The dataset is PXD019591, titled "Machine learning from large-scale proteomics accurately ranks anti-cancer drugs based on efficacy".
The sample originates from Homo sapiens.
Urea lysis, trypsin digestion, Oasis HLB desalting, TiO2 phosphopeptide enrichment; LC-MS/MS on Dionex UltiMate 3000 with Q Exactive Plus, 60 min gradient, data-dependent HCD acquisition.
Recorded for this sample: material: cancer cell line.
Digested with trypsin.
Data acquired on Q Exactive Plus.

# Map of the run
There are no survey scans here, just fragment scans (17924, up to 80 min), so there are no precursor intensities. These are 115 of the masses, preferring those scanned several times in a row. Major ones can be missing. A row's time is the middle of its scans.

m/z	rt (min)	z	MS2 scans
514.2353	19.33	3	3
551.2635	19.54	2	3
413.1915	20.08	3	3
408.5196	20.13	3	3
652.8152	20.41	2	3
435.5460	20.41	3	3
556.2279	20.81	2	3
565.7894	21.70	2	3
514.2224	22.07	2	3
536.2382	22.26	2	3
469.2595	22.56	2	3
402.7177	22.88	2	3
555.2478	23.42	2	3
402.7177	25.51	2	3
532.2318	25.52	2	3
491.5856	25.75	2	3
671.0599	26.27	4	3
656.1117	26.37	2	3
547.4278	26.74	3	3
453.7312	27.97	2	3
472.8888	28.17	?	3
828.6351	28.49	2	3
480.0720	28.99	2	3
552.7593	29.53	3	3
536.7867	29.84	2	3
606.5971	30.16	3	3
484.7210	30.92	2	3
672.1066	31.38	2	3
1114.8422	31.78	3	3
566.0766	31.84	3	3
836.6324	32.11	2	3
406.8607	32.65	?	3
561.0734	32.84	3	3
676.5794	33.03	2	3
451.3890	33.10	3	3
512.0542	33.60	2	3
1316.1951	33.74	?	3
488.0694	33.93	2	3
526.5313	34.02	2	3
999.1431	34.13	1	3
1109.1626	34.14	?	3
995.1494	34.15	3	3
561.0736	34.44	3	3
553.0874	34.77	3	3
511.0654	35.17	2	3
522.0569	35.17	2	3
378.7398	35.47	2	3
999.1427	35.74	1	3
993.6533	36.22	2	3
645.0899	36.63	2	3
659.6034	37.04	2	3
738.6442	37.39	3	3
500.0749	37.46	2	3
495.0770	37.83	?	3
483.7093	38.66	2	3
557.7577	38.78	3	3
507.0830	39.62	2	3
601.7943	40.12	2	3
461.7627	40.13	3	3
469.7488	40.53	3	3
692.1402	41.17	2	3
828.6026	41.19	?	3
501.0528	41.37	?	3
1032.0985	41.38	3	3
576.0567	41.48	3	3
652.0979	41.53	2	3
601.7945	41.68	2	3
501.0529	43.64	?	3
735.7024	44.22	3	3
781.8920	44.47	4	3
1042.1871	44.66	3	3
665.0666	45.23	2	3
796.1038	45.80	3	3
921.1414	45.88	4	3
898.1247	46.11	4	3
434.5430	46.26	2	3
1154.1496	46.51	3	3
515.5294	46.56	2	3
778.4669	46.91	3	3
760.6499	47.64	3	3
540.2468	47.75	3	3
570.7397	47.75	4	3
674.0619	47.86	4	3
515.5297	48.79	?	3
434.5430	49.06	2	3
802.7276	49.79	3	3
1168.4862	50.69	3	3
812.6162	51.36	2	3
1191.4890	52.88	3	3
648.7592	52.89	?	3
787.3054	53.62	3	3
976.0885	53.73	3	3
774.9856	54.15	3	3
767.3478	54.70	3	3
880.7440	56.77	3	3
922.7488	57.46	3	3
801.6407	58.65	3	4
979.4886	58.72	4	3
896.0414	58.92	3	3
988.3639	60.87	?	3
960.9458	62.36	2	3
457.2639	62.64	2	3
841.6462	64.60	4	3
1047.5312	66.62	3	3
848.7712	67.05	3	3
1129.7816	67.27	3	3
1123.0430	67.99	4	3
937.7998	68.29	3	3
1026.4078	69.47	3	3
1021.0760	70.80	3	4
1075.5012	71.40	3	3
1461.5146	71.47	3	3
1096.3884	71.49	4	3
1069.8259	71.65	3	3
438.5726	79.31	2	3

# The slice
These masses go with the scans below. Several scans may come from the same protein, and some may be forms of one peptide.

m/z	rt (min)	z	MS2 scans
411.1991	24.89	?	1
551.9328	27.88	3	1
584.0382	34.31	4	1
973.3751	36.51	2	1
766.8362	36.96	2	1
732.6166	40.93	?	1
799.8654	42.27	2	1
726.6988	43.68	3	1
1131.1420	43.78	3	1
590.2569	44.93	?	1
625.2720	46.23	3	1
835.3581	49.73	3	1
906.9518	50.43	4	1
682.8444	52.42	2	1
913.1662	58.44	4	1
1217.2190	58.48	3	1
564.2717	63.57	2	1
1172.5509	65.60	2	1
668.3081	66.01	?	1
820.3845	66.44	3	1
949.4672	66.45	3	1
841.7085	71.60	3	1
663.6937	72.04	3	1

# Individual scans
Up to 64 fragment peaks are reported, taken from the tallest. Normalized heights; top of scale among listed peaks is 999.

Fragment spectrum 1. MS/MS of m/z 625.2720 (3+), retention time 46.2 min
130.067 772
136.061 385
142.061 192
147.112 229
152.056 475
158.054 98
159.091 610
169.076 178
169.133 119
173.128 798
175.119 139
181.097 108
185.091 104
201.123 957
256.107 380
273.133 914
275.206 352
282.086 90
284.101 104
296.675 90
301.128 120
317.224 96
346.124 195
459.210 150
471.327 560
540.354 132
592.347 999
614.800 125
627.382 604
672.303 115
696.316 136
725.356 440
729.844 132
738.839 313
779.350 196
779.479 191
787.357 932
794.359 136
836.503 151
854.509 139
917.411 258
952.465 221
Interpreted peaks: y1+ = 147.112 | W immonium = 159.091 | a2+ = 273.133 | y2+ = 275.206 | b2-NH3+ = 284.101 | b2+ = 301.128 | internal-TED = 346.124 | y4+ = 471.327 | y5-H3PO4+ = 540.354 | y6-H3PO4+ = 627.382 | y12++ = 672.303 | y6+ = 725.356 | y9-H3PO4+ = 854.509
Likeliest peptide: NWTEDM[Oxidation]EGGISS[Phospho]PVKK
Confidence: probable, 95%
Other possibilities: n/a

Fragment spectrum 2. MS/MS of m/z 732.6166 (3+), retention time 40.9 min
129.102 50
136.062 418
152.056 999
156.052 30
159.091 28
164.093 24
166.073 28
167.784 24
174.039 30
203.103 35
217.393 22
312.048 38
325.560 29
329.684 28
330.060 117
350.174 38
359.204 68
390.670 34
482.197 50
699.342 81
Interpreted peaks: a2+ = 203.103 | y6++ = 350.174 | y3+ = 359.204 | y8++ = 482.197 | y6+ = 699.342
Likeliest peptide: TEM[Oxidation]DKS[Phospho]PFNSPS[Phospho]PQDSPR
Confidence: outside chance, 25%
Other possibilities: TEM[Oxidation]DKSPFNS[Phospho]PS[Phospho]PQDSPR (outside chance, 20%); TEM[Oxidation]DKS[Phospho]PFNS[Phospho]PSPQDSPR (outside chance, 5%); T[Phospho]EM[Oxidation]DKSPFNSPS[Phospho]PQDSPR (outside chance, 5%)
Too few site-determining ions to place the modification firmly.

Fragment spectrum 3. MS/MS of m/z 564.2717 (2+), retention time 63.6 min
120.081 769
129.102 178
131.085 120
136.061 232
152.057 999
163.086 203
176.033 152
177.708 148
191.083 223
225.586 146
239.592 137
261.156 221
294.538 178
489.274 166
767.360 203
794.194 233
Interpreted peaks: y1-H2O+ = 129.102 | y2+ = 261.156 | y4+ = 489.274
Likeliest peptide: KIS[Phospho]TEDINK
Confidence: uncertain, 40%
Other possibilities: KIST[Phospho]EDINK (outside chance, 15%)
Too few site-determining ions to place the modification firmly.

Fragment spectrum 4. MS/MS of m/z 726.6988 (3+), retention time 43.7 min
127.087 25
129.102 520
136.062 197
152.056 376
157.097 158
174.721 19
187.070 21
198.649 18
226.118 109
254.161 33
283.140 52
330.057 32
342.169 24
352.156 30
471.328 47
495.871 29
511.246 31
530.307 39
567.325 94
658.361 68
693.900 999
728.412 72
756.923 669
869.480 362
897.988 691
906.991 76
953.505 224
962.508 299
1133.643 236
Interpreted peaks: a2+ = 129.102 | b2+ = 157.097 | internal-EG = 187.070 | internal-PQ = 226.118 | internal-PR = 254.161 | internal-GPQ = 283.140 | y4+ = 530.307 | y10++ = 567.325 | y5+ = 658.361 | y12++ = 693.900 | y13-H3PO4++ = 728.412 | y14-H3PO4++ = 756.923 | y16-H3PO4++ = 869.480 | y17-H3PO4++ = 897.988 | b19-H3PO4++ = 953.505 | y18-H3PO4++ = 962.508 | y10+ = 1133.643
Likeliest peptide: GVEGPQGS[Phospho]PRPPAPIQQLNR
Confidence: secure, 99%
Other possibilities: n/a

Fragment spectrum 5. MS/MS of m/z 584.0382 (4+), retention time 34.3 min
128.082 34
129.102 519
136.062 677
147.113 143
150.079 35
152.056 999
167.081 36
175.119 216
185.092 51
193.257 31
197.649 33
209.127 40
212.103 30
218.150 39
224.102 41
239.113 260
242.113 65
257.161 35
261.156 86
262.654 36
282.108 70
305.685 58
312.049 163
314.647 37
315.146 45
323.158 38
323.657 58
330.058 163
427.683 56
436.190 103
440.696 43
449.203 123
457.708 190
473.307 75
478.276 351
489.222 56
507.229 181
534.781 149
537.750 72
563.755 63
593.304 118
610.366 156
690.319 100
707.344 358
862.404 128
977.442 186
Interpreted peaks: y1-H2O+ = 129.102 | y1+ = 147.113 | b2-NH3+ = 209.127 | y2+ = 261.156 | y5++ = 305.685 | y4+ = 473.307 | y5+ = 610.366
Likeliest peptide: KPSGLNGEASKS[Phospho]QEMVHLVNK
Confidence: outside chance, 25%
Other possibilities: KPSGLNGEAS[Phospho]KSQEMVHLVNK (outside chance, 25%); KPS[Phospho]GLNGEASKSQEMVHLVNK (outside chance, 10%)
Too few site-determining ions to place the modification firmly.

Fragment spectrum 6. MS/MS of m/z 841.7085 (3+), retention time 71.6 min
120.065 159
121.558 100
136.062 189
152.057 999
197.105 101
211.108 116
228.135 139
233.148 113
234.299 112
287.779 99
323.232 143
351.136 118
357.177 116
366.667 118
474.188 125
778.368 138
Interpreted peaks: no ion series assigned
Likeliest peptide: no peptide assigned

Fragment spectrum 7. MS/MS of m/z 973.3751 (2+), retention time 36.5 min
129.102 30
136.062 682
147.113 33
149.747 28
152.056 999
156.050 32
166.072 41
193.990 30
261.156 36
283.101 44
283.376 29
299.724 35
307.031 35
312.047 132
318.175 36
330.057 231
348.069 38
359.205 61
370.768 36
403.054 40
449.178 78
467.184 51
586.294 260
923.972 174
Interpreted peaks: y1-H2O+ = 129.102 | y1+ = 147.113 | y2+ = 261.156 | b3-H2O+ = 283.101 | y3+ = 318.175 | y6+ = 586.294
Likeliest peptide: EGNTTEDDFPSS[Phospho]PGNGNK
Confidence: uncertain, 45%
Other possibilities: EGNTTEDDFPS[Phospho]SPGNGNK (outside chance, 10%)
Too few site-determining ions to place the modification firmly.

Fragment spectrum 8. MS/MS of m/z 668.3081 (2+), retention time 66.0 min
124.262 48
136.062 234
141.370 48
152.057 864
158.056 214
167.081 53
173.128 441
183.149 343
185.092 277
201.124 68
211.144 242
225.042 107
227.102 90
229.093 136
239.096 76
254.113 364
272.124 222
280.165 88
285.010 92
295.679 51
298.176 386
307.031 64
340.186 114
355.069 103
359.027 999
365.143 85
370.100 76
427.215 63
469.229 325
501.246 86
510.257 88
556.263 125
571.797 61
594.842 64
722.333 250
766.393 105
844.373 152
Interpreted peaks: a2+ = 173.128 | y2-H3PO4+ = 185.092 | b2+ = 201.124 | y3-H3PO4+ = 272.124 | b3-H2O+ = 280.165 | b3+ = 298.176 | internal-PEL = 340.186 | y3+ = 370.100 | internal-PELE = 469.229 | internal-PELES = 556.263
Likeliest peptide: SLPLSPELESS[Phospho]P
Confidence: favoured, 75%
Other possibilities: SLPLSPELES[Phospho]SP (outside chance, 10%)
Too few site-determining ions to place the modification firmly.

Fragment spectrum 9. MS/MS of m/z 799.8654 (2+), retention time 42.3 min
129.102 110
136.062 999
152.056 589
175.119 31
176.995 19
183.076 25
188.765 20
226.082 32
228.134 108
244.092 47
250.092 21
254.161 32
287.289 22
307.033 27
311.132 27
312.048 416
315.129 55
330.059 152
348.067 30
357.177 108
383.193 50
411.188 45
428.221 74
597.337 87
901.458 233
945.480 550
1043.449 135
Interpreted peaks: y1+ = 175.119 | b2+ = 228.134 | internal-NEA = 315.129 | b3+ = 357.177 | b4-NH3+ = 411.188 | y9-H3PO4+ = 945.480 | y9+ = 1043.449
Likeliest peptide: LNEAQPSTIATS[Phospho]MR
Confidence: uncertain, 40%
Other possibilities: LNEAQPSTIAT[Phospho]SMR (outside chance, 25%); LNEAQPST[Phospho]IATSMR (outside chance, 15%); LNEAQPS[Phospho]TIATSMR (outside chance, 10%)
Too few site-determining ions to place the modification firmly.

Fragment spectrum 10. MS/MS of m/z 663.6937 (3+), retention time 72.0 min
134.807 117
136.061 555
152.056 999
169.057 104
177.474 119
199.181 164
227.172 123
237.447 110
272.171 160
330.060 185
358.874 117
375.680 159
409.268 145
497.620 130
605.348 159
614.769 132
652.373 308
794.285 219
Interpreted peaks: a2+ = 199.181 | b2+ = 227.172 | y2+ = 272.171 | y6++ = 375.680 | y6-H3PO4+ = 652.373
Likeliest peptide: IIIEELSLVAASPTLS[Phospho]PR
Confidence: uncertain, 50%
Other possibilities: IIIEELSLVAASPT[Phospho]LSPR (outside chance, 5%)
Too few site-determining ions to place the modification firmly.

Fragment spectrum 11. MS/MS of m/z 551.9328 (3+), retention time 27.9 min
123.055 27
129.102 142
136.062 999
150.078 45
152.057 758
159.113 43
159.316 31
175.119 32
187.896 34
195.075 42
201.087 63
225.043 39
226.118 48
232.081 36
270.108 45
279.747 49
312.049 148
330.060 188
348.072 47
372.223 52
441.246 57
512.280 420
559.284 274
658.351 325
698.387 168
Interpreted peaks: y1-H2O+ = 129.102 | b2-NH3+ = 226.118 | y3+ = 372.223 | y4-H3PO4+ = 441.246 | y5-H3PO4+ = 512.280 | b6+ = 559.284 | b7+ = 658.351 | y7-H3PO4+ = 698.387
Likeliest peptide: KNGSTAVAESVAS[Phospho]PQK
Confidence: probable, 90%
Other possibilities: n/a

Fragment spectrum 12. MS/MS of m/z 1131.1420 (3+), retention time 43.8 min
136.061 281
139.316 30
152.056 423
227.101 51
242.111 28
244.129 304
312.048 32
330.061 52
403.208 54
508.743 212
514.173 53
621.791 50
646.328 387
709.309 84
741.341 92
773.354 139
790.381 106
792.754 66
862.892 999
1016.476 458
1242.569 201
Interpreted peaks: y2-NH3+ = 227.101 | internal-PGS = 242.111 | y2+ = 244.129 | internal-PPAH = 403.208 | y10++ = 508.743 | y12++ = 621.791 | y6+ = 646.328 | y8-NH3+ = 773.354 | y8+ = 790.381 | y18++ = 862.892 | y10+ = 1016.476 | y12+ = 1242.569
Likeliest peptide: LEEGVAS[Phospho]DEEAEEAQPGSGPSPEPEGSPPAHPQ
Confidence: uncertain, 50%
Other possibilities: LEEGVASDEEAEEAQPGSGPS[Phospho]PEPEGSPPAHPQ (outside chance, 5%)
Too few site-determining ions to place the modification firmly.

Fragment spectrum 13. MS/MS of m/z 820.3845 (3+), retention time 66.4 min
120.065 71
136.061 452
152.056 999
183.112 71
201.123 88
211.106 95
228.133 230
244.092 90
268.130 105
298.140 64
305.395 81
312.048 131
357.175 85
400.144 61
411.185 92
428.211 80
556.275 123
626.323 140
Interpreted peaks: y1+ = 120.065 | b2-NH3+ = 211.106 | b2+ = 228.133 | b3+ = 357.175 | y3+ = 400.144 | b4-NH3+ = 411.185 | b4+ = 428.211 | b5+ = 556.275
Likeliest peptide: LNEAQPSTIATSM[Oxidation]RDSLIDS[Phospho]LT
Confidence: outside chance, 20%
Other possibilities: LNEAQPSTIATSM[Oxidation]RDS[Phospho]LIDSLT (outside chance, 15%); LNEAQPSTIATS[Phospho]M[Oxidation]RDSLIDSLT (outside chance, 15%); LNEAQPS[Phospho]TIATSM[Oxidation]RDSLIDSLT (outside chance, 15%)
Too few site-determining ions to place the modification firmly.

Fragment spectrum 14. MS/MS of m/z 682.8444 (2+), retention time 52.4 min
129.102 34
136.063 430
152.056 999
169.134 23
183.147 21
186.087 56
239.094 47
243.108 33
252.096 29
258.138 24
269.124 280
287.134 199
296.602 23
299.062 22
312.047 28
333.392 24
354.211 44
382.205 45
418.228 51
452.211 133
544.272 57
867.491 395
Interpreted peaks: y1-H2O+ = 129.102 | b2+ = 186.087 | b3-H2O+ = 269.124 | b3+ = 287.134 | b4-H2O+ = 382.205 | y4+ = 418.228 | y6-H3PO4+ = 544.272 | y9-H3PO4+ = 867.491
Likeliest peptide: ANTIPIIGS[Phospho]PSSK
Confidence: probable, 90%
Other possibilities: n/a

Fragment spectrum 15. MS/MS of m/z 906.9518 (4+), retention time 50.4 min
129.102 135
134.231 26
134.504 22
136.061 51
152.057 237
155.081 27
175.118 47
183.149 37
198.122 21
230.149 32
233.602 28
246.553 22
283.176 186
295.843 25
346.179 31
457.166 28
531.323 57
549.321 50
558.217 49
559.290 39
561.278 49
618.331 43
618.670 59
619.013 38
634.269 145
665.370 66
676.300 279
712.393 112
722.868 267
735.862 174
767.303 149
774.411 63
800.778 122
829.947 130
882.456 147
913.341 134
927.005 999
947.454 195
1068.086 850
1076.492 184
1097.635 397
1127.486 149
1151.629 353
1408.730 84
Interpreted peaks: internal-GP = 155.081 | y1+ = 175.118 | internal-TK = 230.149 | internal-PGK = 283.176 | b7++ = 457.166 | y5+ = 531.323 | y10++ = 549.321 | b5-H3PO4+ = 558.217 | y17+++ = 618.331 | y17+++ isotope = 618.670 | y20+++ = 712.393 | y7+ = 774.411 | y23+++ = 800.778 | y15++ = 829.947 | precursor-H3PO4++++ = 882.456 | b7+ = 913.341 | y17++ = 927.005 | y20++ = 1068.086 | y10+ = 1097.635 | b11-H3PO4+ = 1127.486 | y13+ = 1408.730
Likeliest peptide: [Gln->pyro-Glu]-QES[Phospho]FTKEPASGPPAPGKPPHISSHPLLQDLAATR
Confidence: outside chance, 35%
Other possibilities: [Gln->pyro-Glu]-QESFT[Phospho]KEPASGPPAPGKPPHISSHPLLQDLAATR (outside chance, 35%); [Gln->pyro-Glu]-QESFTKEPAS[Phospho]GPPAPGKPPHISSHPLLQDLAATR (outside chance, 15%)
Too few site-determining ions to place the modification firmly.

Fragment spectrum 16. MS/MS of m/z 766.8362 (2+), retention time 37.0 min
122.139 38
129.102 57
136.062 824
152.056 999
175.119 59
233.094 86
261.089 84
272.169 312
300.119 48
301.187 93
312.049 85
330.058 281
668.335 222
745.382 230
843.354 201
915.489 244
Interpreted peaks: y1+ = 175.119 | a2+ = 233.094 | b2+ = 261.089 | y2+ = 272.169 | y7-H3PO4+ = 745.382 | y7+ = 843.354 | y9-H3PO4+ = 915.489
Likeliest peptide: MESTAGITTTTS[Phospho]PR
Confidence: favoured, 65%
Other possibilities: MESTAGITTT[Phospho]TSPR (outside chance, 5%); MESTAGIT[Phospho]TTTSPR (outside chance, 5%); MESTAGITTTT[Phospho]SPR (outside chance, 5%)
Too few site-determining ions to place the modification firmly.

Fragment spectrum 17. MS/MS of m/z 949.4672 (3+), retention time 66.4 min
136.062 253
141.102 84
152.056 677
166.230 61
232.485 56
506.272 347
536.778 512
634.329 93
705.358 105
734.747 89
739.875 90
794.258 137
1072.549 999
Interpreted peaks: y4+ = 506.272 | y10++ = 536.778 | y5+ = 634.329 | y6+ = 705.358 | y10+ = 1072.549
Likeliest peptide: S[Phospho]PGSIFQPQLADVSPGLPAAQAQPSFR
Confidence: outside chance, 30%
Other possibilities: SPGSIFQPQLADVS[Phospho]PGLPAAQAQPSFR (outside chance, 25%); SPGS[Phospho]IFQPQLADVSPGLPAAQAQPSFR (outside chance, 5%)
Too few site-determining ions to place the modification firmly.

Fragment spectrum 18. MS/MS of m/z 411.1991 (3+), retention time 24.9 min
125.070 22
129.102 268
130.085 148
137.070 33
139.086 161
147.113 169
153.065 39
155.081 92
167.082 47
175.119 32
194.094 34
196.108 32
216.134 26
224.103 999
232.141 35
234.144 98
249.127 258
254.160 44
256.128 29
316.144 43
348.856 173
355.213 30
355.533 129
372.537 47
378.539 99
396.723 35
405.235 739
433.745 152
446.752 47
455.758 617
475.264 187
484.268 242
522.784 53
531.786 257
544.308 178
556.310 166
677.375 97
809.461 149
Interpreted peaks: y1-H2O+ = 129.102 | y1-NH3+ = 130.085 | y1+ = 147.113 | internal-PG = 155.081 | b2-H3PO4+ = 167.082 | y2-H2O+ = 216.134 | b3-H3PO4+ = 224.103 | y2+ = 234.144 | internal-PR = 254.160 | internal-PGT = 256.128 | y11+++ = 355.533 | precursor-H3PO4+++ = 378.539 | y8-NH3++ = 396.723 | y8++ = 405.235 | y9-H2O++ = 446.752 | y9++ = 455.758 | y10-H2O++ = 475.264 | y10++ = 484.268 | y6+ = 556.310 | y8+ = 809.461
Likeliest peptide: S[Phospho]PGTPRPPGASK
Confidence: secure, 98%
Other possibilities: n/a

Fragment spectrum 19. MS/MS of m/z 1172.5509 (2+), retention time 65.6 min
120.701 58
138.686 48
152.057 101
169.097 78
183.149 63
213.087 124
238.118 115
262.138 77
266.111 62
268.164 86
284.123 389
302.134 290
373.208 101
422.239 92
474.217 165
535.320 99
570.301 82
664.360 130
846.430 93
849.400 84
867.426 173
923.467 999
Interpreted peaks: b2-H2O+ = 213.087 | y2+ = 262.138 | internal-AVP = 268.164 | b3-H2O+ = 284.123 | b3+ = 302.134 | internal-PGPLG = 422.239 | y4+ = 474.217 | y16-H3PO4++ = 846.430 | y8-H3PO4+ = 867.426 | y18-H3PO4++ = 923.467
Likeliest peptide: ETAVPGPLGIEDISPNLS[Phospho]PDDK
Confidence: probable, 85%
Other possibilities: n/a

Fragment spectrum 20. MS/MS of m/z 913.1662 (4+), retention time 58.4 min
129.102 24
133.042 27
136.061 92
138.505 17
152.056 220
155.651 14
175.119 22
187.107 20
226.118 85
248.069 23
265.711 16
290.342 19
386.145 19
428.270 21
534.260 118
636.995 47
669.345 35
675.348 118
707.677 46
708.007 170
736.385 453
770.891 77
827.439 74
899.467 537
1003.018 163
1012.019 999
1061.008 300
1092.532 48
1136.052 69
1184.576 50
Interpreted peaks: C(cam) immonium = 133.042 | y1+ = 175.119 | internal-SV = 187.107 | internal-PQ = 226.118 | internal-SC[Carbamidomethyl] = 248.069 | internal-C[Carbamidomethyl]PQ = 386.145 | y3+ = 428.270 | y19+++ = 707.677 | y13++ = 736.385 | y14-H3PO4++ = 770.891 | y15-H3PO4++ = 827.439 | y17-H3PO4++ = 899.467 | y19-H3PO4++ = 1012.019 | y19++ = 1061.008 | b11-H3PO4+ = 1184.576
Likeliest peptide: KPWTS[Phospho]LSSESVSC[Carbamidomethyl]PQGSLS[Phospho]PATSLMQVSERPR
Confidence: outside chance, 20%
Other possibilities: KPWTSLS[Phospho]SESVSC[Carbamidomethyl]PQGSLS[Phospho]PATSLMQVSERPR (outside chance, 15%); KPWTSLSS[Phospho]ESVSC[Carbamidomethyl]PQGSLS[Phospho]PATSLMQVSERPR (outside chance, 15%); KPWT[Phospho]SLSSESVSC[Carbamidomethyl]PQGSLS[Phospho]PATSLMQVSERPR (outside chance, 15%)
Too few site-determining ions to place the modification firmly.

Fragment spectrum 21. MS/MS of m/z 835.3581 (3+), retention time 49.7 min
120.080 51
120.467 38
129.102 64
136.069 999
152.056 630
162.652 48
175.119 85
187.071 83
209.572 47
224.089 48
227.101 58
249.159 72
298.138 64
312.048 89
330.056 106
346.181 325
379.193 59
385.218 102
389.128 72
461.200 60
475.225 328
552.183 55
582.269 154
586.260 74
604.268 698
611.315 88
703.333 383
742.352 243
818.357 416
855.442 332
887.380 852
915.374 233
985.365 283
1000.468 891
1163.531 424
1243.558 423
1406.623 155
Interpreted peaks: y1+ = 175.119 | internal-GE = 187.071 | internal-PE = 227.101 | internal-APE = 298.138 | y3+ = 346.181 | b4+ = 385.218 | internal-SDGE = 389.128 | y4+ = 475.225 | y10-H3PO4++ = 582.269 | y5-H2O+ = 586.260 | y5+ = 604.268 | b6+ = 611.315 | y6+ = 703.333 | b7+ = 742.352 | y7+ = 818.357 | b8+ = 855.442 | y8-H3PO4+ = 887.380 | y8+ = 985.365 | y9-H3PO4+ = 1000.468 | y10-H3PO4+ = 1163.531 | b12+ = 1243.558 | b13+ = 1406.623
Likeliest peptide: KANAPEMLSDGEYIS[Phospho]DVEEGNR
Confidence: secure, 99%
Other possibilities: n/a

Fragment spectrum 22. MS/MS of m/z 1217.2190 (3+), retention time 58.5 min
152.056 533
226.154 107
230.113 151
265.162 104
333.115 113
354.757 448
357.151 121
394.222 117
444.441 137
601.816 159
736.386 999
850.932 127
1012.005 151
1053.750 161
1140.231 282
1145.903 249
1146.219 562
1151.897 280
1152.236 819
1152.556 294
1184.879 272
Interpreted peaks: b2+ = 226.154 | b3-H2O+ = 394.222 | y10++ = 601.816 | y13++ = 736.386 | y19-H3PO4++ = 1012.005
Likeliest peptide: KPWTS[Phospho]LSSESVSC[Carbamidomethyl]PQGSLS[Phospho]PATSLMQVSERPR
Confidence: outside chance, 5%
Other possibilities: KPWTSLS[Phospho]SESVSC[Carbamidomethyl]PQGSLS[Phospho]PATSLMQVSERPR (outside chance, 5%); KPWTSLSS[Phospho]ESVSC[Carbamidomethyl]PQGSLS[Phospho]PATSLMQVSERPR (outside chance, 5%); KPWTSLSSESVS[Phospho]C[Carbamidomethyl]PQGSLS[Phospho]PATSLMQVSERPR (outside chance, 5%)
Too few site-determining ions to place the modification firmly.

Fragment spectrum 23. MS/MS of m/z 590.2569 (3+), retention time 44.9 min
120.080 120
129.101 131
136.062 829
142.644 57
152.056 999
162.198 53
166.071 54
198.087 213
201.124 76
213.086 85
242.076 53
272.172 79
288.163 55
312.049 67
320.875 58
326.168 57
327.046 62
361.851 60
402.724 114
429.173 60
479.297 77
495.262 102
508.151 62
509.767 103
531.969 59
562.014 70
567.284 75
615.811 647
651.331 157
Interpreted peaks: b3-H3PO4+ = 242.076 | y6++ = 402.724 | y8++ = 509.767 | y9++ = 567.284 | y10++ = 615.811 | y11++ = 651.331
Likeliest peptide: GDS[Phospho]GAAPDVDDKLC[Carbamidomethyl]LR
Confidence: probable, 90%
Other possibilities: n/a

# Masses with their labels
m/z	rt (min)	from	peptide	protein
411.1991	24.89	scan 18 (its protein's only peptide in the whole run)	S[Phospho]PGTPRPPGASK	CCDC9 (rests on one peptide)
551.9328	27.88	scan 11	KNGSTAVAESVAS[Phospho]PQK	TP53BP1
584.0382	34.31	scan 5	KPSGLNGEASKS[Phospho]QEMVHLVNK (only a guess)	CD44, if the peptide is right
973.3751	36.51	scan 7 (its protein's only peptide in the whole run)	EGNTTEDDFPSS[Phospho]PGNGNK (only a guess)	WTAP, if the peptide is right (rests on one peptide)
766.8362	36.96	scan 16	MESTAGITTTTS[Phospho]PR (site uncertain)	RB1CC1
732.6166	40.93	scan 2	TEM[Oxidation]DKS[Phospho]PFNSPS[Phospho]PQDSPR (only a guess)	NFIC, if the peptide is right
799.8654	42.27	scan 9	LNEAQPSTIATS[Phospho]MR (site uncertain)	EIF6
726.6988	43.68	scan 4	GVEGPQGS[Phospho]PRPPAPIQQLNR	ZNF462
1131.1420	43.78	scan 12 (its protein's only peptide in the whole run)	LEEGVAS[Phospho]DEEAEEAQPGSGPSPEPEGSPPAHPQ (uncertain)	MYH14, if the peptide is right (rests on one peptide)
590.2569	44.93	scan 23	GDS[Phospho]GAAPDVDDKLC[Carbamidomethyl]LR	TP53BP1
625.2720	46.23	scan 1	NWTEDM[Oxidation]EGGISS[Phospho]PVKK	NFIC
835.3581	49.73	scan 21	KANAPEMLSDGEYIS[Phospho]DVEEGNR	a variant or close relative of ANK3
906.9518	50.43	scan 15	[Gln->pyro-Glu]-QES[Phospho]FTKEPASGPPAPGKPPHISSHPLLQDLAATR (site uncertain)	CEP170B
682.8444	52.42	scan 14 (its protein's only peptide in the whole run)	ANTIPIIGS[Phospho]PSSK	FAM13A (rests on one peptide)
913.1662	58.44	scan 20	KPWTS[Phospho]LSSESVSC[Carbamidomethyl]PQGSLS[Phospho]PATSLMQVSERPR (only a guess)	CDC42BPG, if the peptide is right
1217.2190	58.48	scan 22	KPWTS[Phospho]LSSESVSC[Carbamidomethyl]PQGSLS[Phospho]PATSLMQVSERPR (only a guess)	CDC42BPG, if the peptide is right
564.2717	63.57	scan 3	KIS[Phospho]TEDINK (only a guess)	CDK16, if the peptide is right
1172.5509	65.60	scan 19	ETAVPGPLGIEDISPNLS[Phospho]PDDK	TP53BP1
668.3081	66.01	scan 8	SLPLSPELESS[Phospho]P (site uncertain)	CDC42BPG
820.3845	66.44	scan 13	LNEAQPSTIATSM[Oxidation]RDSLIDS[Phospho]LT (only a guess)	EIF6, if the peptide is right
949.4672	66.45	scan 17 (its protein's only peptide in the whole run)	S[Phospho]PGSIFQPQLADVSPGLPAAQAQPSFR (only a guess)	CUL7, if the peptide is right (rests on one peptide)
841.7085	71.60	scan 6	unassigned	-
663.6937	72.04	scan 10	IIIEELSLVAASPTLS[Phospho]PR (uncertain)	PKN2, if the peptide is right

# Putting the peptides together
- Scans 11, 19 and 23: 3 peptides of TP53-binding protein 1 (TP53BP1, Q12888). These scans cover residues 973-988, 1016-1031 and 1413-1434 of its 1972 residues.